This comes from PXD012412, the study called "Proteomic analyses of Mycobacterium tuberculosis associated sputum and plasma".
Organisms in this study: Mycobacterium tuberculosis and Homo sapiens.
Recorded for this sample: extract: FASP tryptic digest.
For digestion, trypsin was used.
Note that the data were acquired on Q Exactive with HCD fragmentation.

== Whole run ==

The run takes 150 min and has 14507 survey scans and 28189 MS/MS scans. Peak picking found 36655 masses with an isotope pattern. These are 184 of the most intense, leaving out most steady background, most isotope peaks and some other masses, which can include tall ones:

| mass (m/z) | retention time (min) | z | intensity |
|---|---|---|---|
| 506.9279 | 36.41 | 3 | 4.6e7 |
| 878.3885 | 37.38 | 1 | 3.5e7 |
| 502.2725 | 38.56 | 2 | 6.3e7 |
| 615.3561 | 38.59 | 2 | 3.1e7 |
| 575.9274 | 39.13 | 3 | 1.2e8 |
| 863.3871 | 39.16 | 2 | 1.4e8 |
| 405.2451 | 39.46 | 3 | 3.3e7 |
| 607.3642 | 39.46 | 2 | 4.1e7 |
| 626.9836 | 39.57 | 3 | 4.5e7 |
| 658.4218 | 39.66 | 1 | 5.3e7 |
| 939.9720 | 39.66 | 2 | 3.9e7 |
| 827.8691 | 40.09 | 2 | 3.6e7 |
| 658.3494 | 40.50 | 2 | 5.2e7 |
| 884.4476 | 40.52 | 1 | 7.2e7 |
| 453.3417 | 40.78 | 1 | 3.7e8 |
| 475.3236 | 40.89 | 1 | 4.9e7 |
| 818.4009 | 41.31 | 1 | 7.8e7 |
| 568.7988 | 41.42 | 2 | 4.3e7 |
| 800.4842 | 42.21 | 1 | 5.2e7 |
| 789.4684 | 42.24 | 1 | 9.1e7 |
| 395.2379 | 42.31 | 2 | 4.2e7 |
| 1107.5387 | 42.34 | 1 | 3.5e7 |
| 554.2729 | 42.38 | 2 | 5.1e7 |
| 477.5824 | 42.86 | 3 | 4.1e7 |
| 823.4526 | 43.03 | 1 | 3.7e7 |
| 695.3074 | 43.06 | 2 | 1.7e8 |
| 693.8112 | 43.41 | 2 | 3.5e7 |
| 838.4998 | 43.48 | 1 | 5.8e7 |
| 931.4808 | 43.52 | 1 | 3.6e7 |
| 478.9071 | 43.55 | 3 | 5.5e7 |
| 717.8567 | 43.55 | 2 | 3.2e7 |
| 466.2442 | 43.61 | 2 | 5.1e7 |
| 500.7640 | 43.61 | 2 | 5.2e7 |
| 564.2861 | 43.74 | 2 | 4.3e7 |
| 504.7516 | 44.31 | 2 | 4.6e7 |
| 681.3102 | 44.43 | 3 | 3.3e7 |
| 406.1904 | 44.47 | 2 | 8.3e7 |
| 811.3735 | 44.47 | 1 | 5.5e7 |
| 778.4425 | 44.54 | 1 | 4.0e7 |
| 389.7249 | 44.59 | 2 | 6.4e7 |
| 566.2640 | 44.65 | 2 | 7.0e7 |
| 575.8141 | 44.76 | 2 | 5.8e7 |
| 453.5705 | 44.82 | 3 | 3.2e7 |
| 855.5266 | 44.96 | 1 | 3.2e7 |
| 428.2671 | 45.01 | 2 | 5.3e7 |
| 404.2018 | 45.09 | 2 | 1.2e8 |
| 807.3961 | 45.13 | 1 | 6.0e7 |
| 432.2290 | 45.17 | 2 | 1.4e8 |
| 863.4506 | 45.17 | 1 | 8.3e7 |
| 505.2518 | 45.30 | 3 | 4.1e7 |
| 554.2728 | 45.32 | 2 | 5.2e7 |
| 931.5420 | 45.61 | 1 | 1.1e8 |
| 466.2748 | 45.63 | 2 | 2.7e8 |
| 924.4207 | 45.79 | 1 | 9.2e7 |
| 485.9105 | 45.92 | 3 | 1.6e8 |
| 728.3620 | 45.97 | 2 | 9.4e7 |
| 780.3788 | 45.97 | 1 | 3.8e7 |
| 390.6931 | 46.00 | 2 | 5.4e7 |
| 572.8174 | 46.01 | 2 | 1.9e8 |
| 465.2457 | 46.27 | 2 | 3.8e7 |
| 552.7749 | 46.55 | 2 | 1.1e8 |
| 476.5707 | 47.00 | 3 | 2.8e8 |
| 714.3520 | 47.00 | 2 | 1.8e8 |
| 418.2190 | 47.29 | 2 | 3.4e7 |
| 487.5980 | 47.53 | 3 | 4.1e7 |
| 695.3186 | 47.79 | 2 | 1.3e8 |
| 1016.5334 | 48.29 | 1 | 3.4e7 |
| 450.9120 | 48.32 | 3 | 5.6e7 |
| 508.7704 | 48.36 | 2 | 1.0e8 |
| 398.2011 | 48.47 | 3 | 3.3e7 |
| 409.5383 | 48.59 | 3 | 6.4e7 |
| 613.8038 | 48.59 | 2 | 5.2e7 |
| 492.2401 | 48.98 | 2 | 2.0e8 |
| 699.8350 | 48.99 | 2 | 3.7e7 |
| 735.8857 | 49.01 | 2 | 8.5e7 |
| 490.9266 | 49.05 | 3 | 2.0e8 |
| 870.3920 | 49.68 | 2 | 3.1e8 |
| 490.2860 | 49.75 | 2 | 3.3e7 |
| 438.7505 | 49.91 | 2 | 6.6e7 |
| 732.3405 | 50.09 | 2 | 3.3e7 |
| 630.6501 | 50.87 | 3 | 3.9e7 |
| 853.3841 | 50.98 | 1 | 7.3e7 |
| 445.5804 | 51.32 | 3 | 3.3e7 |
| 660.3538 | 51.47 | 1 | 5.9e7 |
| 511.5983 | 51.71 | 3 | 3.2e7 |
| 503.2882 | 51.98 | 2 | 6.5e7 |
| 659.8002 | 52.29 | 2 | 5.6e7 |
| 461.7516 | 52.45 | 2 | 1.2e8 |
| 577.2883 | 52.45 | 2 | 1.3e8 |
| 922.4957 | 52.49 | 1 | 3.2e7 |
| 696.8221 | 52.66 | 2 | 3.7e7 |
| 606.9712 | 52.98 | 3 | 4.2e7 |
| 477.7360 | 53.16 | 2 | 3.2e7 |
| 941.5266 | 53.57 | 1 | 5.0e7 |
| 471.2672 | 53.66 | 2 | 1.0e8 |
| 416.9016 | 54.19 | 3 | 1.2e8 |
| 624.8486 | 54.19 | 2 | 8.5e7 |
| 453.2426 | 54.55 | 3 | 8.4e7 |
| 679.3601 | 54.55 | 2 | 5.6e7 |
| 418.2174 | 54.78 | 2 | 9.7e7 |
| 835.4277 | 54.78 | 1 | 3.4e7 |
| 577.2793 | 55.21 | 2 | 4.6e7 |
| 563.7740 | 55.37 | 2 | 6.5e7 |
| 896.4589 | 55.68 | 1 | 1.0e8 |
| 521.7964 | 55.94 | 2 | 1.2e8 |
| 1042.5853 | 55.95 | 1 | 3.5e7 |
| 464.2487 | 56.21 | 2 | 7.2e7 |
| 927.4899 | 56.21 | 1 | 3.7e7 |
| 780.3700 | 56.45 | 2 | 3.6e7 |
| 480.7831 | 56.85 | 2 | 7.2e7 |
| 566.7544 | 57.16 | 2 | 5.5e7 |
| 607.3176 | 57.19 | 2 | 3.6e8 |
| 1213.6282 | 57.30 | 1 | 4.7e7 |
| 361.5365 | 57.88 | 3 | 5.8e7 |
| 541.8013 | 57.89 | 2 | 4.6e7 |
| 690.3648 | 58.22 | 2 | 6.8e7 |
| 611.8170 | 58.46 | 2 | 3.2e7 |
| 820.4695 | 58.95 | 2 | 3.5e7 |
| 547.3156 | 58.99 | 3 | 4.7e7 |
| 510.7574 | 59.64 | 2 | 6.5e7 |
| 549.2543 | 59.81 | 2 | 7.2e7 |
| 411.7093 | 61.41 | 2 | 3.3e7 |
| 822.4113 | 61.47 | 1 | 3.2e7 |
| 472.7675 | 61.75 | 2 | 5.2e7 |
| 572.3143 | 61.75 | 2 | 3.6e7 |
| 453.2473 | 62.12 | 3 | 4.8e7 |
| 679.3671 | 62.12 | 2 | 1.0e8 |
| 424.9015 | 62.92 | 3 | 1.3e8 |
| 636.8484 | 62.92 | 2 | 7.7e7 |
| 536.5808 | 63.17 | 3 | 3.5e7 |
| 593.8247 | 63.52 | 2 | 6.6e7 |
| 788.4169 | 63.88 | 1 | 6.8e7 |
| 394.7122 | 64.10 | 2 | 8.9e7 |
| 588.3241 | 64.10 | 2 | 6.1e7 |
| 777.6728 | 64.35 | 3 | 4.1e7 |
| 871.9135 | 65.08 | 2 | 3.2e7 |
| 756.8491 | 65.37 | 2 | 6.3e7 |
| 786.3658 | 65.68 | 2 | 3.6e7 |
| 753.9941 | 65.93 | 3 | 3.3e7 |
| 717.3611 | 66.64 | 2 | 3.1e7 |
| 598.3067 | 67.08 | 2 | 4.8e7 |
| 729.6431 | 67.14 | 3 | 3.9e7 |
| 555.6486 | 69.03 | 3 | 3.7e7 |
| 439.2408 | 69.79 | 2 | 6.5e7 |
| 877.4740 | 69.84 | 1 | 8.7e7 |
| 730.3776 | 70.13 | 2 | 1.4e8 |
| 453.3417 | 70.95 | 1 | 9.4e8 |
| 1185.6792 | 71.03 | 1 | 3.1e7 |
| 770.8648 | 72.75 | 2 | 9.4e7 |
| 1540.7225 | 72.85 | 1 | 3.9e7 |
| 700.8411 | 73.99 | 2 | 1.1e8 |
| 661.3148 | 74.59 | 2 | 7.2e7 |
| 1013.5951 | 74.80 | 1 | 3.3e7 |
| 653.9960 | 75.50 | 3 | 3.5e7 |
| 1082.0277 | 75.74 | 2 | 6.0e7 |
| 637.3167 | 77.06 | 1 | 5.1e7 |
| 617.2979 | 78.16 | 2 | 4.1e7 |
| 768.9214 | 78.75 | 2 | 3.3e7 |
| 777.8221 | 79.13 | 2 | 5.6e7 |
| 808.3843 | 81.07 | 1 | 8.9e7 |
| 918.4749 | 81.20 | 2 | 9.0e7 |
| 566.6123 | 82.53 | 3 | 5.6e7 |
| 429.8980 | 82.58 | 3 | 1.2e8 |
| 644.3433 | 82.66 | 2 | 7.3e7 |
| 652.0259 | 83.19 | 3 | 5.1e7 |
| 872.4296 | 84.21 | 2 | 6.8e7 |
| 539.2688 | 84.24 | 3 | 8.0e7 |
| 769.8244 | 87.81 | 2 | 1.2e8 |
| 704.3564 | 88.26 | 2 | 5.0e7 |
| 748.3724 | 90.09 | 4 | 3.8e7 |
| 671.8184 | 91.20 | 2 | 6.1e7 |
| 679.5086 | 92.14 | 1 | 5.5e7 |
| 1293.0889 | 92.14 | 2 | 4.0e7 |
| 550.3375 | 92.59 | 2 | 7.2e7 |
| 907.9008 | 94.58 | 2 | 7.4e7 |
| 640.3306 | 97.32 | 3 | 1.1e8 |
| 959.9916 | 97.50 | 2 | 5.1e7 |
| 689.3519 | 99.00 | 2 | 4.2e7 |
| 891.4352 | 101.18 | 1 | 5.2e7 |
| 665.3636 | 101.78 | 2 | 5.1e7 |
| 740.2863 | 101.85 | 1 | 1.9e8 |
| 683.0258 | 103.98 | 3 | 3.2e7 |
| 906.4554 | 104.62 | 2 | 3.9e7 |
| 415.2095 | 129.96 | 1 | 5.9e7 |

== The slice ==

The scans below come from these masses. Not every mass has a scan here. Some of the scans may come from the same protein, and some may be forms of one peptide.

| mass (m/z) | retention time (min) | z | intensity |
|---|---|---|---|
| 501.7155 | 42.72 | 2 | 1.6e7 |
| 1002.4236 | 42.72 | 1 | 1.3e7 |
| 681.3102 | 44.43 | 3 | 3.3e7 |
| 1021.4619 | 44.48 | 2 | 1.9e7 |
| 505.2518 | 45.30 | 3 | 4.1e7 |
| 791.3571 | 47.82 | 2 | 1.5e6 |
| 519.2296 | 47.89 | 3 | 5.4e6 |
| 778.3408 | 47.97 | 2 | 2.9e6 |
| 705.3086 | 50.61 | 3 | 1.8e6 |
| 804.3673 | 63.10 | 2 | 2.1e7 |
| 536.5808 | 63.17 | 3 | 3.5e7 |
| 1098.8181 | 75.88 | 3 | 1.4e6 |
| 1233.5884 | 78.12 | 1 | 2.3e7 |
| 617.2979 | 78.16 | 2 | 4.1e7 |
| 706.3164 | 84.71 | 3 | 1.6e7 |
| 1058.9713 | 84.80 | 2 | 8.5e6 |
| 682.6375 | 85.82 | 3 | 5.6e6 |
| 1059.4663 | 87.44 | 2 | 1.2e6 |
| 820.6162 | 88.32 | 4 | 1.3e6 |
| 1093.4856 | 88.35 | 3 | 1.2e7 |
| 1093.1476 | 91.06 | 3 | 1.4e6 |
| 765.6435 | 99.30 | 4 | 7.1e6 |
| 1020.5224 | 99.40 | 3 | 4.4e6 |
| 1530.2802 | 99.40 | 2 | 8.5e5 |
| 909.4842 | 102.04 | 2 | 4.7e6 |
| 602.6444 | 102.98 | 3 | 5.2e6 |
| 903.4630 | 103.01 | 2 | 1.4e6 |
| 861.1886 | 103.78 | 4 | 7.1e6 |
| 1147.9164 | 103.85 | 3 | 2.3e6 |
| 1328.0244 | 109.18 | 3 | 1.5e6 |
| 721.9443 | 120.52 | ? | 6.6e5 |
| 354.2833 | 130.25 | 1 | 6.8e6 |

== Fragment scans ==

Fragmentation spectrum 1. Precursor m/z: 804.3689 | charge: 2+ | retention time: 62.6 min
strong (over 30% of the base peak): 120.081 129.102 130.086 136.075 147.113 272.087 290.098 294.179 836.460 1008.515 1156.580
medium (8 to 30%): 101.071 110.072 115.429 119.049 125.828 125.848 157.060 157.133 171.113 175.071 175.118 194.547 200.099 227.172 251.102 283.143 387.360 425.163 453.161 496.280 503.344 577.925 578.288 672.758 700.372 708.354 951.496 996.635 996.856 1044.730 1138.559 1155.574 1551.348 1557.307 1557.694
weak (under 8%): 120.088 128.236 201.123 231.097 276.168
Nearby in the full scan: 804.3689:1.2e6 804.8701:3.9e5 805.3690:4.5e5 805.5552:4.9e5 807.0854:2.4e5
Candidate: SSDYFGN[Deamidated]GRVTEFK
P(correct): 0.99
Protein: Alpha-amylase 1A (AMY1A, P0DUB6) (or a close relative)
Peaks accounted for: 120.081 (immonium F), 129.102 (y1-H2O), 130.086 (y1-NH3), 136.075 (immonium Y), 147.113 (y1), 157.060 (b2-H2O), 175.071 (b2), 201.123 (int VT), 231.097 (int TE), 272.087 (b3-H2O), 276.168 (y2-H2O), 290.098 (b3), 294.179 (y2), 425.163 (a4), 453.161 (b4), 578.288 (y10^2+), 836.460 (y7), 951.496 (y8), 1008.515 (y9), 1138.559 (y10-NH3), 1155.574 (y10)

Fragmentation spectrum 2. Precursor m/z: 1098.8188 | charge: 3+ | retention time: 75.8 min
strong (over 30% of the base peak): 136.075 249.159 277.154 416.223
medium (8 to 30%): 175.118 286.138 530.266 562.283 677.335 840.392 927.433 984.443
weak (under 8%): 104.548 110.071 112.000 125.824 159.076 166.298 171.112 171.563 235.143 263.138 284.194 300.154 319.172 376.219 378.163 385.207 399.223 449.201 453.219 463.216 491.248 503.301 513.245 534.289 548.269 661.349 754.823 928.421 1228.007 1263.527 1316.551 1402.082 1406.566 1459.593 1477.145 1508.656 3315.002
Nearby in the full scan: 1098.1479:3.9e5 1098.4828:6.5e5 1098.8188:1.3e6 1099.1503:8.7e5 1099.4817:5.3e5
Candidate: IYVDAVINHM[Oxidation]CGNAVSAGTSSTCGSYFNPGSR
P(correct): 0.90
Protein: Alpha-amylase 1A (AMY1A, P0DUB6) (or a close relative)
Peaks accounted for: 110.071 (immonium H), 136.075 (immonium Y), 159.076 (int SA), 171.112 (int AV), 175.118 (y1), 235.143 (int YV-CO), 249.159 (a2), 263.138 (int YV), 277.154 (b2), 284.194 (int AVI), 286.138 (int VDA), 319.172 (y3), 376.219 (b3), 378.163 (int YVD), 385.207 (int VDAV), 399.223 (int DAVI), 416.223 (y4), 449.201 (int YVDA), 491.248 (b4), 513.245 (y5-NH3), 530.266 (y5), 534.289 (a5), 562.283 (b5), 661.349 (b6), 677.335 (y6), 840.392 (y7), 927.433 (y8), 984.443 (y9), 1508.656 (b30-NH3^2+)

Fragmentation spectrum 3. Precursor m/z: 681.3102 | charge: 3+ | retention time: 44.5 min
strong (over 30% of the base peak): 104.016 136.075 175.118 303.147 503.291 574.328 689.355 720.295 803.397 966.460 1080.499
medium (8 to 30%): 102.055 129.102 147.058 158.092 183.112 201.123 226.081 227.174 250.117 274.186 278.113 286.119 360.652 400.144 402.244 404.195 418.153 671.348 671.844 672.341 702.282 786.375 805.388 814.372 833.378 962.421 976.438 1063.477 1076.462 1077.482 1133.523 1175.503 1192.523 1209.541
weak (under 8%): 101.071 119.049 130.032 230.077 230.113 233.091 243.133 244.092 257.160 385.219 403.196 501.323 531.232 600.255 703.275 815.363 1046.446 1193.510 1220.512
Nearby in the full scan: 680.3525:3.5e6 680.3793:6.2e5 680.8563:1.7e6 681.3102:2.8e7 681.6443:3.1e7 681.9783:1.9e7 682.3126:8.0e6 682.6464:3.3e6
Candidate: C[Propionamide]KTGSGDIENYNDATQVR
P(correct): 0.75
Protein: Alpha-amylase 1A (AMY1A, P0DUB6) (or a close relative), if the peptide is right
Peaks accounted for: 101.071 (immonium Q), 102.055 (immonium E), 136.075 (immonium Y), 147.058 (a1), 158.092 (y1-NH3), 175.118 (y1), 226.081 (int EN-H2O), 230.077 (int ND), 230.113 (int TQ), 243.133 (int IE), 244.092 (int EN), 250.117 (int NY-CO), 257.160 (y2-NH3), 274.186 (y2), 278.113 (int NY), 286.119 (b2-NH3), 303.147 (b2), 360.652 (b7^2+), 385.219 (y3-NH3), 402.244 (y3), 404.195 (b3), 503.291 (y4), 574.328 (y5), 671.348 (y6-H2O), 689.355 (y6), 702.282 (b7-H2O), 703.275 (b7-NH3), 720.295 (b7), 786.375 (y7-NH3), 803.397 (y7), 805.388 (a8), 815.363 (b8-H2O), 833.378 (b8), 962.421 (b9), 966.460 (y8), 1063.477 (y9-NH3), 1076.462 (b10), 1080.499 (y9), 1192.523 (y10-NH3), 1209.541 (y10)

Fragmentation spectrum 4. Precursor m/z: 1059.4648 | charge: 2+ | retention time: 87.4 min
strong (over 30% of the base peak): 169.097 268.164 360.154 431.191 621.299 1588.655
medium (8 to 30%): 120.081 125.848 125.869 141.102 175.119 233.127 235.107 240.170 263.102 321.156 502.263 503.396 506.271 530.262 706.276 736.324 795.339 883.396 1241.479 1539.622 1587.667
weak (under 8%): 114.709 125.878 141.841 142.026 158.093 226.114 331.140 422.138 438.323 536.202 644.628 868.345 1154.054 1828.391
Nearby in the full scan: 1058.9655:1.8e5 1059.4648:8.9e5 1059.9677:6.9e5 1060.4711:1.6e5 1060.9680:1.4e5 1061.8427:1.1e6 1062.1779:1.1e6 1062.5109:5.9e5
Candidate: DFPAVPYSGWDFNDGKCK[Lactyl]
P(correct): 0.20
Runners-up: DFPAVPYSGWDFNDGK[Lactyl]CK 0.15
Protein: Alpha-amylase 1A (AMY1A, P0DUB6) (or a close relative), if the peptide is right
Fragments explained for the first candidate: 120.081 (immonium F), 235.107 (a2), 263.102 (b2), 268.164 (int PAV), 331.140 (int SGW), 360.154 (b3), 431.191 (b4), 502.263 (a5), 530.262 (b5), 706.276 (int PYSGWD), 736.324 (y6), 883.396 (y7), 1588.655 (y13)

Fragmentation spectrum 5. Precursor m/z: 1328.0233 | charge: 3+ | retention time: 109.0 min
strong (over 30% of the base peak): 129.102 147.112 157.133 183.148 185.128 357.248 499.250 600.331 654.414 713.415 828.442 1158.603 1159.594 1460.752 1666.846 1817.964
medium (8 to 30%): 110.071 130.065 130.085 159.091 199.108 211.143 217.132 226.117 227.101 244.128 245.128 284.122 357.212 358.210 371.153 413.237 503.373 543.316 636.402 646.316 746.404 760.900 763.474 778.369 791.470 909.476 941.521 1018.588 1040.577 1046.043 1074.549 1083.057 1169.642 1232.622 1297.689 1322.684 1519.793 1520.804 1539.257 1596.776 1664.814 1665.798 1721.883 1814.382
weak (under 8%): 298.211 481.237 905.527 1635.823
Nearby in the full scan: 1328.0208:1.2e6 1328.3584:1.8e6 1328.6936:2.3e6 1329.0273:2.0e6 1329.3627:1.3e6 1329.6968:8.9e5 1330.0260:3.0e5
Candidate: AILDKLHNLNSNWFPEGSKPFIYQEVIDLGGEPIK
P(correct): 0.99
Protein: Alpha-amylase 1A (AMY1A, P0DUB6)
Peaks accounted for: 110.071 (immonium H), 129.102 (y1-H2O), 130.085 (y1-NH3), 147.112 (y1), 157.133 (a2), 159.091 (immonium W), 183.148 (int PI-CO), 185.128 (b2), 199.108 (int PE-CO), 211.143 (int PI), 217.132 (int FP-CO), 227.101 (int PE), 244.128 (int DK), 245.128 (int FP), 284.122 (int PEG), 298.211 (b3), 357.212 (y7^2+), 357.248 (y3), 358.210 (int PFI), 371.153 (int PEGS), 413.237 (b4), 499.250 (int PEGSK), 543.316 (y5), 600.331 (y6), 636.402 (b6-H2O), 654.414 (b6), 713.415 (y7), 763.474 (a7), 778.369 (int PFIYQE), 791.470 (b7), 828.442 (y8), 905.527 (b8), 909.476 (y16^2+), 941.521 (y9), 1018.588 (b9), 1040.577 (y10), 1074.549 (b19-NH3^2+), 1083.057 (b19^2+), 1158.603 (y21^2+), 1169.642 (y11), 1297.689 (y12), 1460.752 (y13), 1519.793 (b13), 1520.804 (b13 isotope), 1539.257 (y27^2+), 1664.814 (y29^2+), 1666.846 (b14), 1817.964 (y16)

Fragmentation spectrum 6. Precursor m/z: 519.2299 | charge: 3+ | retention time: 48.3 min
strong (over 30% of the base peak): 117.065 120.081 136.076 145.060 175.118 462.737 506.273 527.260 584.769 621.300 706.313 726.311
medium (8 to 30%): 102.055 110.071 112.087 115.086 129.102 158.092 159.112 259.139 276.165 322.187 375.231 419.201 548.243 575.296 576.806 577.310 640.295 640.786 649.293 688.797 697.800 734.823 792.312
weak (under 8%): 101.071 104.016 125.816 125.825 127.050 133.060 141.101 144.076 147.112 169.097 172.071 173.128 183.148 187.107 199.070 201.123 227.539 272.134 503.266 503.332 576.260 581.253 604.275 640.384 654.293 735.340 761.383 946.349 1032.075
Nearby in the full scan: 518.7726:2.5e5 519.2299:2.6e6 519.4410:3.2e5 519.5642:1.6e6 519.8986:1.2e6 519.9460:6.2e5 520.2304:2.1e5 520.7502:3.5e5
Candidate: SGNEDEFRN[Deamidated]MVTR
P(correct): 0.99
Protein: Alpha-amylase 1A (AMY1A, P0DUB6) (or a close relative)
Peaks accounted for: 102.055 (immonium E), 112.087 (immonium R-NH3), 117.065 (a2), 120.081 (immonium F), 127.050 (b2-H2O), 144.076 (int GN-CO), 145.060 (b2), 158.092 (y1-NH3), 172.071 (int GN), 173.128 (int VT-CO), 175.118 (y1), 201.123 (int VT), 259.139 (y2-NH3), 272.134 (int RN[Deamidated]), 276.165 (y2), 375.231 (y3), 419.201 (int FRN[Deamidated]), 462.737 (y7^2+), 506.273 (y4), 527.260 (y8^2+), 548.243 (int DEFR), 576.260 (y9-NH3^2+), 584.769 (y9^2+), 604.275 (y5-NH3), 621.300 (y5), 649.293 (y10^2+), 697.800 (y11-NH3^2+), 706.313 (y11^2+), 726.311 (y12-NH3^2+), 734.823 (y12^2+)

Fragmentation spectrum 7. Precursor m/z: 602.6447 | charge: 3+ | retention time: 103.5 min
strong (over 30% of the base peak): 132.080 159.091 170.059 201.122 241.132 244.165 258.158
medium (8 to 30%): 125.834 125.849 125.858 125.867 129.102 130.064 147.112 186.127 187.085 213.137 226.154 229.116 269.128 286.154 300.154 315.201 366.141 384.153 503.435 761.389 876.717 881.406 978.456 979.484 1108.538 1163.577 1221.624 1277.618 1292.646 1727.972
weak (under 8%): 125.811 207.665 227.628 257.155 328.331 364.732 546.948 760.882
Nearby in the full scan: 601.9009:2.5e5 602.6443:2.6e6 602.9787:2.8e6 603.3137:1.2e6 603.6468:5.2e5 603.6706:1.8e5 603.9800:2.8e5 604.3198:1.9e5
Candidate: WVDIALECERYLAPK
P(correct): 0.99
Protein: Alpha-amylase 1A (AMY1A, P0DUB6) (or a close relative)
Peaks accounted for: 129.102 (y1-H2O), 147.112 (y1), 159.091 (immonium W), 226.154 (y2-H2O), 244.165 (y2), 258.158 (a2), 286.154 (b2), 300.154 (int DIA), 315.201 (y3), 760.882 (y13^2+), 761.389 (y13^2+ isotope), 979.484 (y8), 1108.538 (y9), 1221.624 (y10), 1292.646 (y11)

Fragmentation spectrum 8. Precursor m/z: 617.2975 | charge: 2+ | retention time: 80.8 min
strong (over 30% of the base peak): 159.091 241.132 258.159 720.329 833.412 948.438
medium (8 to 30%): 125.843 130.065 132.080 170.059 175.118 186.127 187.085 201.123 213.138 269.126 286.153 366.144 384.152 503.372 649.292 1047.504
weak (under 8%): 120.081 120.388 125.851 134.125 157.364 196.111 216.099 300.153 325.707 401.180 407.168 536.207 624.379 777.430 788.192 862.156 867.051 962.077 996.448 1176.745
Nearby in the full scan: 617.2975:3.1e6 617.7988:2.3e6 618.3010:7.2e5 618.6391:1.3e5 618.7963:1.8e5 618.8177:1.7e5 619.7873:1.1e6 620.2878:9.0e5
Compared with scan 7, this peptide measures about 572.33 Da lighter. Recurring here: scan 7's b2. Moved by the same mass: scan 7's y9 to 536.207 (y4 here), y10 to 649.292 (y5 here), y11 to 720.329 (y6 here).
Candidate: WVDIALECER
P(correct): 0.99
Protein: Alpha-amylase 1A (AMY1A, P0DUB6) (or a close relative)
Peaks accounted for: 159.091 (immonium W), 175.118 (y1), 258.159 (a2), 286.153 (b2), 300.153 (int DIA), 401.180 (b3), 407.168 (y3), 536.207 (y4), 649.292 (y5), 720.329 (y6), 833.412 (y7), 948.438 (y8), 1047.504 (y9)

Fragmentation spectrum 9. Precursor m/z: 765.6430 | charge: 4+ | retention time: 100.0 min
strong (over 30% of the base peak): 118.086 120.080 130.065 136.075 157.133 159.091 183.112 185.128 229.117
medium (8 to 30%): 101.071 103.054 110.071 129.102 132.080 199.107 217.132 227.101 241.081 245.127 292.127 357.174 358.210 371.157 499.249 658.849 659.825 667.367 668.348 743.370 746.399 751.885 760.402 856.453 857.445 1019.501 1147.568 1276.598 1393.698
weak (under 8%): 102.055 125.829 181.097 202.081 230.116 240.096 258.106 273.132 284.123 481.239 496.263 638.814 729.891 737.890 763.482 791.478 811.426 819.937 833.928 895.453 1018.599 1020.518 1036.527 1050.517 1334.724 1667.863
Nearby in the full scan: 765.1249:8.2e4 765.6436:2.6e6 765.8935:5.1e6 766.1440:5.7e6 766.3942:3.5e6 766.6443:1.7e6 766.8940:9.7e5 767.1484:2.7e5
Compared with scan 5, this peptide measures about 922.51 Da lighter. Recurring here: that scan's b2, b7 and b9. Moved by the same mass: that scan's y16 to 895.453 (y7 here).
Candidate: AILDKLHNLNSNWFPEGSKPFIYQEV
P(correct): 0.90
Protein: Alpha-amylase 1A (AMY1A, P0DUB6)
Peaks accounted for: 101.071 (immonium Q), 102.055 (immonium E), 110.071 (immonium H), 118.086 (y1), 120.080 (immonium F), 136.075 (immonium Y), 157.133 (a2), 159.091 (immonium W), 185.128 (b2), 199.107 (int PE-CO), 202.081 (int NS), 217.132 (int FP-CO), 227.101 (int PE), 229.117 (y2-H2O), 240.096 (int QE-H2O), 245.127 (int FP), 258.106 (int QE), 284.123 (int PEG), 292.127 (int YQ), 357.174 (y3-H2O), 358.210 (int PFI), 371.157 (int PEGS), 499.249 (int PEGSK), 658.849 (b12-NH3^2+), 667.367 (b12^2+), 751.885 (b13-NH3^2+), 760.402 (b13^2+), 763.482 (a7), 791.478 (b7), 833.928 (b14^2+), 895.453 (y7), 1018.599 (b9), 1020.518 (precursor^3+), 1393.698 (y12)

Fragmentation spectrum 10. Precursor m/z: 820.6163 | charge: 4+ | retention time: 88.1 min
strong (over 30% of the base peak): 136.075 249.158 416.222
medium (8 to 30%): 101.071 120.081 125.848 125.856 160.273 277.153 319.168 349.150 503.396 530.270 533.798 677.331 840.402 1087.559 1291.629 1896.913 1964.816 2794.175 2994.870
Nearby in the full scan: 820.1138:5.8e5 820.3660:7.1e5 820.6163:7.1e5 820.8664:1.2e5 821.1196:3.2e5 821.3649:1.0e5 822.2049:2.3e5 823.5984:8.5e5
Candidate: IYVDAVINHMCGN[Deamidated]AVSAGTSSTCGSYFNPGSR
P(correct): 0.25
Runners-up: IYVDAVIN[Deamidated]HMCGNAVSAGTSSTCGSYFNPGSR 0.25; IYVDAVINHMCGNAVSAGTSSTCGSYFNPGSR at M+1 0.10
Protein: Alpha-amylase 1A (AMY1A, P0DUB6) (or a close relative), if the peptide is right
Fragments explained for the first candidate: 120.081 (immonium F), 136.075 (immonium Y), 249.158 (a2), 277.153 (b2), 319.168 (y3), 416.222 (y4), 530.270 (y5), 677.331 (y6), 840.402 (y7)

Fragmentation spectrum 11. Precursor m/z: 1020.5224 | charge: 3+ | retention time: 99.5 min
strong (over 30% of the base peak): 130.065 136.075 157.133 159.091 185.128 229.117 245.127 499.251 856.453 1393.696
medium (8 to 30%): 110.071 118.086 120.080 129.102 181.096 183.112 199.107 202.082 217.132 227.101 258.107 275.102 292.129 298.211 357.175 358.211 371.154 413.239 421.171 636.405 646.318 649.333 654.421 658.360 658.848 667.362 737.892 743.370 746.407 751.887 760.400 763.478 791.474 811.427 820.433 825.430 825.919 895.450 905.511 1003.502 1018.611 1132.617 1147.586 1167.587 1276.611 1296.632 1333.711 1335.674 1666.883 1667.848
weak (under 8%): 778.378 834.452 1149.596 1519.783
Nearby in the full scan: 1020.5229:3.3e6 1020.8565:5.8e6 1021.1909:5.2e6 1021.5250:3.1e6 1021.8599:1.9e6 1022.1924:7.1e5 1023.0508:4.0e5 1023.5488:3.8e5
Same neutral mass as scan 9, at another charge and at about the same time. Recurring here: scan 9's b2, b7, b9, b12^2+, b13^2+, y1, y7 and y12.
Candidate: AILDKLHNLNSNWFPEGSKPFIYQEV
P(correct): 0.99
Protein: Alpha-amylase 1A (AMY1A, P0DUB6)
Peaks accounted for: 110.071 (immonium H), 118.086 (y1), 120.080 (immonium F), 136.075 (immonium Y), 157.133 (a2), 159.091 (immonium W), 185.128 (b2), 199.107 (int PE-CO), 202.082 (int NS), 217.132 (int FP-CO), 227.101 (int PE), 229.117 (y2-H2O), 245.127 (int FP), 258.107 (int QE), 292.129 (int YQ), 298.211 (b3), 357.175 (y3-H2O), 358.211 (int PFI), 371.154 (int PEGS), 413.239 (b4), 421.171 (int YQE), 499.251 (int PEGSK), 636.405 (b6-H2O), 649.333 (int PFIYQ), 654.421 (b6), 658.360 (b12-H2O^2+), 658.848 (b12-NH3^2+), 667.362 (b12^2+), 751.887 (b13-NH3^2+), 760.400 (b13^2+), 763.478 (a7), 778.378 (int PFIYQE), 791.474 (b7), 825.430 (b14-NH3^2+), 895.450 (y7), 905.511 (b8), 1018.611 (b9), 1149.596 (y10-H2O), 1167.587 (y10), 1296.632 (y11), 1333.711 (b12), 1393.696 (y12), 1519.783 (b13), 1666.883 (b14)

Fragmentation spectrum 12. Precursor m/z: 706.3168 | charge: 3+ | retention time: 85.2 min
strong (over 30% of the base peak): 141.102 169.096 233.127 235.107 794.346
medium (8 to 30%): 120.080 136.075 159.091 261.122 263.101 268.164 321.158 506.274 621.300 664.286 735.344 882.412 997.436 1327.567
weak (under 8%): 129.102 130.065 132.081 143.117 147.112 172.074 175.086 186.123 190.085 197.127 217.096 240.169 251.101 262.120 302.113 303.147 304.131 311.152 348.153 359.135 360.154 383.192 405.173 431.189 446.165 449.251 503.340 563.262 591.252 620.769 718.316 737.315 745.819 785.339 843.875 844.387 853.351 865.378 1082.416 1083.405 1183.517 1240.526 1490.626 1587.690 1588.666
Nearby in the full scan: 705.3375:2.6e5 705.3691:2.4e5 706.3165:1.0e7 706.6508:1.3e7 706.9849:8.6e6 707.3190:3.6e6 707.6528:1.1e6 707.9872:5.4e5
Candidate: DFPAVPYSGWDFNDGKC[Propionamide]K
P(correct): 0.90
Protein: Alpha-amylase 1A (AMY1A, P0DUB6) (or a close relative)
Peaks accounted for: 120.080 (immonium F), 129.102 (y1-H2O), 136.075 (immonium Y), 141.102 (int PA-CO), 147.112 (y1), 159.091 (immonium W), 169.096 (int PA), 186.123 (int GK), 197.127 (int VP), 233.127 (int PY-CO), 235.107 (a2), 251.101 (int YS), 261.122 (int PY), 263.101 (b2), 268.164 (int PAV), 302.113 (int WD), 303.147 (y2-H2O), 304.131 (y2-NH3), 311.152 (y5^2+), 321.158 (y2), 348.153 (int PYS), 359.135 (int GWD), 360.154 (b3), 405.173 (int PYSG), 431.189 (b4), 446.165 (int SGWD), 449.251 (y3), 506.274 (y4), 591.252 (int PYSGW), 620.769 (y10^2+), 621.300 (y5), 664.286 (y11^2+), 718.316 (y6-NH3), 735.344 (y6), 737.315 (y12-NH3^2+), 745.819 (y12^2+), 785.339 (y13-H2O^2+), 794.346 (y13^2+), 843.875 (y14^2+), 865.378 (y7-NH3), 882.412 (y7), 997.436 (y8), 1183.517 (y9), 1240.526 (y10), 1327.567 (y11), 1490.626 (y12), 1587.690 (y13)

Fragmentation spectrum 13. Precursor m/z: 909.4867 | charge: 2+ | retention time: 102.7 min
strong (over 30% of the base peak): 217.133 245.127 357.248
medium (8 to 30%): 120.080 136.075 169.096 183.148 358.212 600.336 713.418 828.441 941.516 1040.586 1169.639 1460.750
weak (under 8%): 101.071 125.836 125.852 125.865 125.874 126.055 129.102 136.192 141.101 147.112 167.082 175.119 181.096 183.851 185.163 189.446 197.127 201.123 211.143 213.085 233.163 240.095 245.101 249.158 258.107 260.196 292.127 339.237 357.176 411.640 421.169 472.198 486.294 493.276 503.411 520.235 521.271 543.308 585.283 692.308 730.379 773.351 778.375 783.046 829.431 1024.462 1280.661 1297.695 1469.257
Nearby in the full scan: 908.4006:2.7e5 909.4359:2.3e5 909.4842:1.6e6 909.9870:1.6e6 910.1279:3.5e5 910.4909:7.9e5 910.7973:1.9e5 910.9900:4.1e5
Compared with scan 5, the neutral mass is about 2164.09 Da lighter. Recurring here: that scan's y6, y7, y8, y9, y10, y11, y12 and y13.
Candidate: PFIYQEVIDLGGEPIK
P(correct): 0.99
Protein: Alpha-amylase 1A (AMY1A, P0DUB6) (or a close relative)
Peaks accounted for: 101.071 (immonium Q), 120.080 (immonium F), 129.102 (y1-H2O), 136.075 (immonium Y), 147.112 (y1), 183.148 (int PI-CO), 211.143 (int PI), 217.133 (a2), 245.127 (b2), 258.107 (int QE), 260.196 (y2), 292.127 (int YQ), 339.237 (y3-H2O), 357.176 (int QEV), 357.248 (y3), 358.212 (b3), 421.169 (int YQE), 486.294 (y4), 493.276 (a4), 520.235 (int YQEV), 521.271 (b4), 543.308 (y5), 600.336 (y6), 713.418 (y7), 778.375 (b6), 828.441 (y8), 941.516 (y9), 1040.586 (y10), 1169.639 (y11), 1280.661 (y12-NH3), 1297.695 (y12), 1460.750 (y13)

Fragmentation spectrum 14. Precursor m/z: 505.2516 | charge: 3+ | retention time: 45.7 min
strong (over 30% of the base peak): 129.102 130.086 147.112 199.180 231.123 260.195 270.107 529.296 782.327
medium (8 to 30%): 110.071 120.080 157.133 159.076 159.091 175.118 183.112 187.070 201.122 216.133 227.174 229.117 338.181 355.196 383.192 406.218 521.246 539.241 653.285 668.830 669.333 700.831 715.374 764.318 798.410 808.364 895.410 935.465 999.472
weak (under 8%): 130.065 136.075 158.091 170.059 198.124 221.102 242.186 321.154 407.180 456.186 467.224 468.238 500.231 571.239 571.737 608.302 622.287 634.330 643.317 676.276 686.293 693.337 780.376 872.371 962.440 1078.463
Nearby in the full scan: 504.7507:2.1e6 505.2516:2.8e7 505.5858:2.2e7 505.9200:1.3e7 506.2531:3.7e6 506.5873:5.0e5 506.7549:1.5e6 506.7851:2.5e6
Candidate: LDASKHM[Oxidation]WPGDIK
P(correct): 0.50
Runners-up: IDASKHM[Oxidation]WPGDIK 0.50
Protein: Alpha-amylase 1A (AMY1A, P0DUB6) (or a close relative)
Fragments explained for the first candidate: 110.071 (immonium H), 129.102 (y1-H2O), 130.086 (y1-NH3), 147.112 (y1), 159.091 (immonium W), 201.122 (a2), 229.117 (b2), 242.186 (y2-H2O), 260.195 (y2), 270.107 (int PGD), 383.192 (int PGDI), 456.186 (int WPGD), 468.238 (y8-CH4SO^2+), 500.231 (y8^2+), 529.296 (y5), 634.330 (b6-H2O), 643.317 (y11^2+), 668.830 (y12-CH4SO^2+), 669.333 (y12-CH4SO^2+ isotope), 700.831 (y12^2+), 715.374 (y6), 798.410 (y7-CH4SO), 935.465 (y8-CH4SO), 999.472 (y8)

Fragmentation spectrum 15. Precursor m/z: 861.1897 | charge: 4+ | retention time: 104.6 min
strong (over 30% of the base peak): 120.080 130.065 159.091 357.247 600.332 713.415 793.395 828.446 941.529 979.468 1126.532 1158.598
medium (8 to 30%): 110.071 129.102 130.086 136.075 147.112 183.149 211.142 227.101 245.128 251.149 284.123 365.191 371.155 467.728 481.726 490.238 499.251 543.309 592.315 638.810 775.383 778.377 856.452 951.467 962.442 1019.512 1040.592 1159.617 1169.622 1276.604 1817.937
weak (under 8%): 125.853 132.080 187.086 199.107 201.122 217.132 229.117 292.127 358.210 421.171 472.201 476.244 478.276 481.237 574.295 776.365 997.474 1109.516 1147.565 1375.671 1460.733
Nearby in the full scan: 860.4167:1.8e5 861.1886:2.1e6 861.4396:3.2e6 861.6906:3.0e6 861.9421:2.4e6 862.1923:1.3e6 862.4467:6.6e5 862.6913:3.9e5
Relative to scan 5, this peptide measures about 540.32 Da lighter. Recurring here: scan 5's y6, y7, y8, y9, y10, y11, y16 and y21^2+. Shifted by that mass: that scan's b7 to 251.149 (b2 here), b9 to 478.276 (b4 here), b13 to 979.468 (b8 here), b14 to 1126.532 (b9 here).
Candidate: LHNLNSNWFPEGSKPFIYQEVIDLGGEPIK
P(correct): 0.99
Protein: Alpha-amylase 1A (AMY1A, P0DUB6)
Peaks accounted for: 110.071 (immonium H), 120.080 (immonium F), 129.102 (y1-H2O), 130.086 (y1-NH3), 136.075 (immonium Y), 147.112 (y1), 159.091 (immonium W), 183.149 (int PI-CO), 199.107 (int PE-CO), 201.122 (int EV-CO), 211.142 (int PI), 217.132 (int FP-CO), 227.101 (int PE), 229.117 (int EV), 245.128 (int FP), 251.149 (b2), 284.123 (int PEG), 292.127 (int YQ), 357.247 (y3), 358.210 (int PFI), 365.191 (b3), 371.155 (int PEGS), 421.171 (int YQE), 478.276 (b4), 481.237 (b8-H2O^2+), 481.726 (b8-NH3^2+), 490.238 (b8^2+), 499.251 (int PEGSK), 543.309 (y5), 592.315 (b5), 600.332 (y6), 713.415 (y7), 775.383 (b7-H2O), 776.365 (b7-NH3), 778.377 (int PFIYQE), 793.395 (b7), 828.446 (y8), 941.529 (y9), 962.442 (b8-NH3), 979.468 (b8), 1040.592 (y10), 1109.516 (b9-NH3), 1126.532 (b9), 1158.598 (y21^2+), 1169.622 (y11), 1817.937 (y16)

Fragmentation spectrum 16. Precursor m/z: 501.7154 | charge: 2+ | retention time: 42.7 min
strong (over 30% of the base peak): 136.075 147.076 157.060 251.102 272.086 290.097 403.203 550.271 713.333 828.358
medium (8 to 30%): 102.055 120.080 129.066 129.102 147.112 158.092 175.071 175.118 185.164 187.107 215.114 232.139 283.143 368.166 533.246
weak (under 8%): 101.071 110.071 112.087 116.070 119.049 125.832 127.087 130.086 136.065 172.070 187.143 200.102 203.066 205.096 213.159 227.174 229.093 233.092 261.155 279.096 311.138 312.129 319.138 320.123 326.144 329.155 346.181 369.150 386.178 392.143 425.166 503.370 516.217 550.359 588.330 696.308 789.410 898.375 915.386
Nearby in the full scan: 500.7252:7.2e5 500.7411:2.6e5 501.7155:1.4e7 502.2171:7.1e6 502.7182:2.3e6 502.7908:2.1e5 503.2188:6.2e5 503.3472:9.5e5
Relative to scan 1, this peptide measures about 605.31 Da lighter. Recurring here: scan 1's b2 and b3. Moved by the same mass: that scan's y8 to 346.181 (y3 here), y9 to 403.203 (y4 here), y10 to 550.271 (y5 here).
Candidate: SSDYFGNGR
P(correct): 0.99
Protein: Alpha-amylase 1A (AMY1A, P0DUB6) (or a close relative)
Peaks accounted for: 112.087 (immonium R-NH3), 120.080 (immonium F), 136.075 (immonium Y), 147.076 (a2), 157.060 (b2-H2O), 158.092 (y1-NH3), 172.070 (int GN), 175.071 (b2), 175.118 (y1), 203.066 (int SD), 205.096 (int FG), 215.114 (y2-NH3), 229.093 (int GNG), 232.139 (y2), 251.102 (int DY-CO), 272.086 (b3-H2O), 279.096 (int DY), 283.143 (int YF-CO), 290.097 (b3), 311.138 (int YF), 319.138 (int FGN), 329.155 (y3-NH3), 346.181 (y3), 386.178 (y4-NH3), 403.203 (y4), 533.246 (y5-NH3), 550.271 (y5), 696.308 (y6-NH3), 713.333 (y6), 828.358 (y7), 915.386 (y8)

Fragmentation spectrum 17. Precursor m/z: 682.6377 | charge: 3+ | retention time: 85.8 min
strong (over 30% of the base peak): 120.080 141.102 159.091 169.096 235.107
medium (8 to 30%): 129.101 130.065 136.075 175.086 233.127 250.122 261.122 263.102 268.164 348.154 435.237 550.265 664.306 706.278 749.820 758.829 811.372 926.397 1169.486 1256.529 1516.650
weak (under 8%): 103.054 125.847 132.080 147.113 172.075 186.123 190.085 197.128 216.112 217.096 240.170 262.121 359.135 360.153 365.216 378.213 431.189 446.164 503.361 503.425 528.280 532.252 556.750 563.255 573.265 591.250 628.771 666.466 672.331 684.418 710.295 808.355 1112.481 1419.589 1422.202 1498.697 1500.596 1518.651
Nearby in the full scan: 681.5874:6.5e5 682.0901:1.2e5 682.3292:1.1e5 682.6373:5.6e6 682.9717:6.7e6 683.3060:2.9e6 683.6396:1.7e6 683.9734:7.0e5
Compared with scan 12, this peptide measures about 71.04 Da lighter. Shared peaks include that scan's b2, b3, b4 and y1. Shifted by that mass: that scan's y2 to 250.122, y3 to 378.213, y4 to 435.237, y5 to 550.265, y6 to 664.306.
Candidate: DFPAVPYSGWDFNDGKCK
P(correct): 0.99
Protein: Alpha-amylase 1A (AMY1A, P0DUB6) (or a close relative)
Peaks accounted for: 120.080 (immonium F), 129.101 (y1-H2O), 136.075 (immonium Y), 141.102 (int PA-CO), 147.113 (y1), 159.091 (immonium W), 169.096 (int PA), 186.123 (int GK), 197.128 (int VP), 233.127 (int PY-CO), 235.107 (a2), 250.122 (y2), 261.122 (int PY), 263.102 (b2), 268.164 (int PAV), 348.154 (int PYS), 359.135 (int GWD), 360.153 (b3), 365.216 (int PAVP), 378.213 (y3), 431.189 (b4), 435.237 (y4), 446.164 (int SGWD), 528.280 (int PAVPY), 532.252 (y5-H2O), 550.265 (y5), 556.750 (y9^2+), 591.250 (int PYSGW), 628.771 (y11^2+), 664.306 (y6), 706.278 (int PYSGWD), 710.295 (y12^2+), 749.820 (y13-H2O^2+), 758.829 (y13^2+), 808.355 (y14^2+), 811.372 (y7), 926.397 (y8), 1112.481 (y9), 1169.486 (y10), 1256.529 (y11), 1419.589 (y12), 1516.650 (y13)

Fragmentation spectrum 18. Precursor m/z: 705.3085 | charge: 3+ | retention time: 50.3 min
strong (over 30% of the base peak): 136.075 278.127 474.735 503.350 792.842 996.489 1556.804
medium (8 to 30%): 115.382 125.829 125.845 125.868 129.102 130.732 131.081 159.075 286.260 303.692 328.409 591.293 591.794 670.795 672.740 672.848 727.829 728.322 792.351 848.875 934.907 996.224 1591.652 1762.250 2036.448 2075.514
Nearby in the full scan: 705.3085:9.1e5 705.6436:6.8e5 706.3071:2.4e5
Candidate: TGSGDIENYNDATQVRDCR
P(correct): 0.90
Protein: Alpha-amylase 1A (AMY1A, P0DUB6) (or a close relative)
Peaks accounted for: 131.081 (a2), 136.075 (immonium Y), 159.075 (b2), 278.127 (y2), 474.735 (y8^2+), 670.795 (y11^2+), 727.829 (y12^2+), 792.351 (y13^2+), 848.875 (y14^2+), 934.907 (y16^2+)

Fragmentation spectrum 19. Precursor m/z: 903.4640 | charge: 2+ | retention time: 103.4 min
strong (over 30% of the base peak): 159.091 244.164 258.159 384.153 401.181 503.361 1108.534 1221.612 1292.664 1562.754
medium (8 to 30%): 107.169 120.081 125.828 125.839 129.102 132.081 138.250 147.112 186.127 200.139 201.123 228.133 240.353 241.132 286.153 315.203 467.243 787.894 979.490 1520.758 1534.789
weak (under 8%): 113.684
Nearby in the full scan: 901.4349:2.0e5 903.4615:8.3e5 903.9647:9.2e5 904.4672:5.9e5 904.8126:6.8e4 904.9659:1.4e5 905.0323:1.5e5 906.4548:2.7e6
Same neutral mass as scan 7, in a different charge state and at about the same time. Shared peaks include scan 7's b2, y1, y2, y3, y8, y9, y10 and y11.
Candidate: WVDIALECERYLAPK
P(correct): 0.99
Protein: Alpha-amylase 1A (AMY1A, P0DUB6) (or a close relative)
Peaks accounted for: 129.102 (y1-H2O), 147.112 (y1), 159.091 (immonium W), 244.164 (y2), 258.159 (a2), 286.153 (b2), 315.203 (y3), 401.181 (b3), 979.490 (y8), 1108.534 (y9), 1221.612 (y10), 1292.664 (y11), 1520.758 (y13), 1562.754 (b13)

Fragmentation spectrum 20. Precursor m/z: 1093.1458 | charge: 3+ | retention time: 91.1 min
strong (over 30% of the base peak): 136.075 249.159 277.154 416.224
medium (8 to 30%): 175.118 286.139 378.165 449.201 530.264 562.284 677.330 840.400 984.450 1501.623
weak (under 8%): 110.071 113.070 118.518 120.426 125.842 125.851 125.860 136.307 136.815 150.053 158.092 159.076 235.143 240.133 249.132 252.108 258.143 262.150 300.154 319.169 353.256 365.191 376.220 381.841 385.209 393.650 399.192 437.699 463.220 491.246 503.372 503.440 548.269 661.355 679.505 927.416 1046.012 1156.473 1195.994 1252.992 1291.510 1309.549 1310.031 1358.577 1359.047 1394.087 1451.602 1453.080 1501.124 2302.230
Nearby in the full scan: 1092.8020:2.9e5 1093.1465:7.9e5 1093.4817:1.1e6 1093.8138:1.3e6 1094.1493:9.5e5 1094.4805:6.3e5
Candidate: IYVDAVIN[Ammonia-loss]HM[Oxidation]CGNAVSAGTSSTCGSYFNPGSR
P(correct): 0.15
Runners-up: IYVDAVINHM[Oxidation]CGN[Ammonia-loss]AVSAGTSSTCGSYFNPGSR 0.15
Protein: Alpha-amylase 1A (AMY1A, P0DUB6) (or a close relative), if the peptide is right
Fragments explained for the first candidate: 110.071 (immonium H), 136.075 (immonium Y), 158.092 (y1-NH3), 159.076 (int SA), 175.118 (y1), 240.133 (int AVS-H2O), 249.159 (a2), 258.143 (int AVS), 262.150 (y2), 277.154 (b2), 286.139 (int VDA), 319.169 (y3), 376.220 (b3), 378.165 (int YVD), 399.192 (y4-NH3), 416.224 (y4), 449.201 (int YVDA), 491.246 (b4), 530.264 (y5), 562.284 (b5), 661.355 (b6), 677.330 (y6), 840.400 (y7), 927.416 (y8), 984.450 (y9), 1358.577 (y27^2+), 1394.087 (y28^2+), 1451.602 (y29^2+), 1501.124 (y30^2+), 1501.623 (y30^2+ isotope)

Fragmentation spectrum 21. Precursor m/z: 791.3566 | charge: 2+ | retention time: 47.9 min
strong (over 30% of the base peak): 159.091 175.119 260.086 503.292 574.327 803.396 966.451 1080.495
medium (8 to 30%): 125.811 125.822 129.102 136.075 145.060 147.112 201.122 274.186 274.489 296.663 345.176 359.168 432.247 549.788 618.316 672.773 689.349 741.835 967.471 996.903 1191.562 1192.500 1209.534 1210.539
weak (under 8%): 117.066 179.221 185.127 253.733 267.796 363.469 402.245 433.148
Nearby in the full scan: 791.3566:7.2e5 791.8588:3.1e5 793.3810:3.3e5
Candidate: SGDIENYNDATQVR
P(correct): 0.99
Protein: Alpha-amylase 1A (AMY1A, P0DUB6) (or a close relative)
Peaks accounted for: 117.066 (a2), 136.075 (immonium Y), 145.060 (b2), 175.119 (y1), 260.086 (b3), 274.186 (y2), 402.245 (y3), 503.292 (y4), 574.327 (y5), 689.349 (y6), 803.396 (y7), 966.451 (y8), 1080.495 (y9), 1192.500 (y10-NH3), 1209.534 (y10)

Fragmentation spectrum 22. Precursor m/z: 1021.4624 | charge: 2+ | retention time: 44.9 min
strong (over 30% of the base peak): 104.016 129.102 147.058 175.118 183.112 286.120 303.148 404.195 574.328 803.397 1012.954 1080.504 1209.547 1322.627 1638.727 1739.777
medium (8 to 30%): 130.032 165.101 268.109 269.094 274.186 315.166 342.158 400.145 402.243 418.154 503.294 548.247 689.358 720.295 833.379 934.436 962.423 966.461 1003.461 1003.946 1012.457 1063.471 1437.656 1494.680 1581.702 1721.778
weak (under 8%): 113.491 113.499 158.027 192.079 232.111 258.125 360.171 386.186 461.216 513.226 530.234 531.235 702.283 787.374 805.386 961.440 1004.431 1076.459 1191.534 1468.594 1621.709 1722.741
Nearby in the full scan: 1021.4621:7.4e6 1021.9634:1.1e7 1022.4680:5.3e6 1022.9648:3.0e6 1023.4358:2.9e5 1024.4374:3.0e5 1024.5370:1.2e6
Relative to scan 21, the neutral mass is about 460.21 Da heavier. Recurring here: scan 21's y3, y4, y5, y6, y7, y8, y9 and y10. Shifted by that mass: scan 21's b3 to 720.295 (b7 here).
Candidate: C[Propionamide]KTGSGDIENYNDATQVR
P(correct): 0.90
Protein: Alpha-amylase 1A (AMY1A, P0DUB6) (or a close relative)
Peaks accounted for: 147.058 (a1), 175.118 (y1), 274.186 (y2), 286.120 (b2-NH3), 303.148 (b2), 386.186 (b3-H2O), 402.243 (y3), 404.195 (b3), 461.216 (b4), 503.294 (y4), 530.234 (b5-H2O), 548.247 (b5), 574.328 (y5), 689.358 (y6), 702.283 (b7-H2O), 720.295 (b7), 803.397 (y7), 805.386 (a8), 833.379 (b8), 934.436 (y17^2+), 962.423 (b9), 966.461 (y8), 1012.457 (precursor-H2O^2+), 1012.954 (precursor-NH3^2+), 1063.471 (y9-NH3), 1076.459 (b10), 1080.504 (y9), 1191.534 (y10-H2O), 1209.547 (y10), 1322.627 (y11), 1437.656 (y12), 1468.594 (b13), 1494.680 (y13), 1581.702 (y14), 1621.709 (y15-NH3), 1638.727 (y15), 1721.778 (y16-H2O), 1722.741 (y16-NH3), 1739.777 (y16)

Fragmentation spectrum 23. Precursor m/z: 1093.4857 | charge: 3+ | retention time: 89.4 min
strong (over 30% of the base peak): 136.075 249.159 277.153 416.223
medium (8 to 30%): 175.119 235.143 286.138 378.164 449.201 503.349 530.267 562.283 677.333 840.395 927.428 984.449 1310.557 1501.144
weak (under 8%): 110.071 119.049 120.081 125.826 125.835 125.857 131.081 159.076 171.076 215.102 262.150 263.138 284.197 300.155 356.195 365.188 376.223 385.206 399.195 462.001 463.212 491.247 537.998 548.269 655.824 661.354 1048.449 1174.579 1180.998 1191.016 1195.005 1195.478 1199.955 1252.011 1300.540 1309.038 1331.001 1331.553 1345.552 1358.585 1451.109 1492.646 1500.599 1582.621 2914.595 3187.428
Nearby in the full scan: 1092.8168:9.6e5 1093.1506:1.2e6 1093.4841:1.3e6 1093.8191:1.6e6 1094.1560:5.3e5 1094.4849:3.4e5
Against scan 2, this peptide measures about 16.00 Da lighter. Recurring here: scan 2's b6, y1, y4, y5, y6, y7, y8 and y9.
Candidate: IYVDAVINHMCGNAVSAGTSSTCGSYFNPGSR
P(correct): 0.90
Protein: Alpha-amylase 1A (AMY1A, P0DUB6) (or a close relative)
Peaks accounted for: 110.071 (immonium H), 120.081 (immonium F), 131.081 (int SA-CO), 136.075 (immonium Y), 159.076 (int SA), 175.119 (y1), 215.102 (int VD), 235.143 (int YV-CO), 249.159 (a2), 262.150 (y2), 263.138 (int YV), 277.153 (b2), 284.197 (int AVI), 286.138 (int VDA), 365.188 (int INH), 376.223 (b3), 378.164 (int YVD), 385.206 (int VDAV), 399.195 (y4-NH3), 416.223 (y4), 449.201 (int YVDA), 491.247 (b4), 530.267 (y5), 562.283 (b5), 661.354 (b6), 677.333 (y6), 840.395 (y7), 927.428 (y8), 984.449 (y9), 1300.540 (y26-H2O^2+), 1345.552 (y13-NH3), 1492.646 (y30-H2O^2+)

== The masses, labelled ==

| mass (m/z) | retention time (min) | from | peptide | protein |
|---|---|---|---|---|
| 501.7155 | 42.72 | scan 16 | SSDYFGNGR | AMY1A (or a close relative) |
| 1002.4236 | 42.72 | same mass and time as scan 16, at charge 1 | SSDYFGNGR | AMY1A (or a close relative) |
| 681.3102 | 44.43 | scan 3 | C[Propionamide]KTGSGDIENYNDATQVR (uncertain) | AMY1A (or a close relative), if the peptide is right |
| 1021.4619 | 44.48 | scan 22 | C[Propionamide]KTGSGDIENYNDATQVR | AMY1A (or a close relative) |
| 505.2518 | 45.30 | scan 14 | LDASKHM[Oxidation]WPGDIK (I or L uncertain) | AMY1A (or a close relative) |
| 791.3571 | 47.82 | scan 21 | SGDIENYNDATQVR | AMY1A (or a close relative) |
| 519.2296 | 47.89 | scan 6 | SGNEDEFRN[Deamidated]MVTR | AMY1A (or a close relative) |
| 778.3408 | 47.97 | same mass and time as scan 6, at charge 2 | SGNEDEFRN[Deamidated]MVTR | AMY1A (or a close relative) |
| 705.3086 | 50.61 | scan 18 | TGSGDIENYNDATQVRDCR | AMY1A (or a close relative) |
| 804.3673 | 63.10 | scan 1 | SSDYFGN[Deamidated]GRVTEFK | AMY1A (or a close relative) |
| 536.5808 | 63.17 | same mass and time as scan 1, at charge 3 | SSDYFGN[Deamidated]GRVTEFK | AMY1A (or a close relative) |
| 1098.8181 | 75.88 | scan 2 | IYVDAVINHM[Oxidation]CGNAVSAGTSSTCGSYFNPGSR | AMY1A (or a close relative) |
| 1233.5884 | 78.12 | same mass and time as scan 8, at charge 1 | WVDIALECER | AMY1A (or a close relative) |
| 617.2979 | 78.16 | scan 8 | WVDIALECER | AMY1A (or a close relative) |
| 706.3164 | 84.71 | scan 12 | DFPAVPYSGWDFNDGKC[Propionamide]K | AMY1A (or a close relative) |
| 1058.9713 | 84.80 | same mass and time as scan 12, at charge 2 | DFPAVPYSGWDFNDGKC[Propionamide]K | AMY1A (or a close relative) |
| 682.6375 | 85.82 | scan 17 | DFPAVPYSGWDFNDGKCK | AMY1A (or a close relative) |
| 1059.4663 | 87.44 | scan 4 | DFPAVPYSGWDFNDGKCK[Lactyl] (only a guess) | AMY1A (or a close relative), if the peptide is right |
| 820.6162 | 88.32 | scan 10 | IYVDAVINHMCGN[Deamidated]AVSAGTSSTCGSYFNPGSR (only a guess) | AMY1A (or a close relative), if the peptide is right |
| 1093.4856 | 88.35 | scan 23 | IYVDAVINHMCGNAVSAGTSSTCGSYFNPGSR | AMY1A (or a close relative) |
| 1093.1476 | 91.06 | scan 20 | IYVDAVIN[Ammonia-loss]HM[Oxidation]CGNAVSAGTSSTCGSYFNPGSR (only a guess) | AMY1A (or a close relative), if the peptide is right |
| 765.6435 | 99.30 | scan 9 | AILDKLHNLNSNWFPEGSKPFIYQEV | AMY1A |
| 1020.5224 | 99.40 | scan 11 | AILDKLHNLNSNWFPEGSKPFIYQEV | AMY1A |
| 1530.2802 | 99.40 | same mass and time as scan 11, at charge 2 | AILDKLHNLNSNWFPEGSKPFIYQEV | AMY1A |
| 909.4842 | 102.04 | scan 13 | PFIYQEVIDLGGEPIK | AMY1A (or a close relative) |
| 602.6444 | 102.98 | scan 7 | WVDIALECERYLAPK | AMY1A (or a close relative) |
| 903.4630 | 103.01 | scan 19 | WVDIALECERYLAPK | AMY1A (or a close relative) |
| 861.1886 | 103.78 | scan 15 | LHNLNSNWFPEGSKPFIYQEVIDLGGEPIK | AMY1A |
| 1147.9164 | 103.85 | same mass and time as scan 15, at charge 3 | LHNLNSNWFPEGSKPFIYQEVIDLGGEPIK | AMY1A |
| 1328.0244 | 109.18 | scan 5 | AILDKLHNLNSNWFPEGSKPFIYQEVIDLGGEPIK | AMY1A |
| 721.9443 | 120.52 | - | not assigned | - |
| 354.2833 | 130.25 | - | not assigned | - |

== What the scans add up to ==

- Scans 1, 2, 5, 6, 7, 8, 9, 11, 12, 13, 14, 15, 16, 17, 18, 19, 21, 22 and 23: 15 peptides of Alpha-amylase 1A (AMY1A, P0DUB6). These scans cover residues 36-50, 88-100, 108-176 and 211-272 of its 511 residues. 12 of the peptides could also come from a close relative. Scans 3, 4, 10 and 20 may belong here too.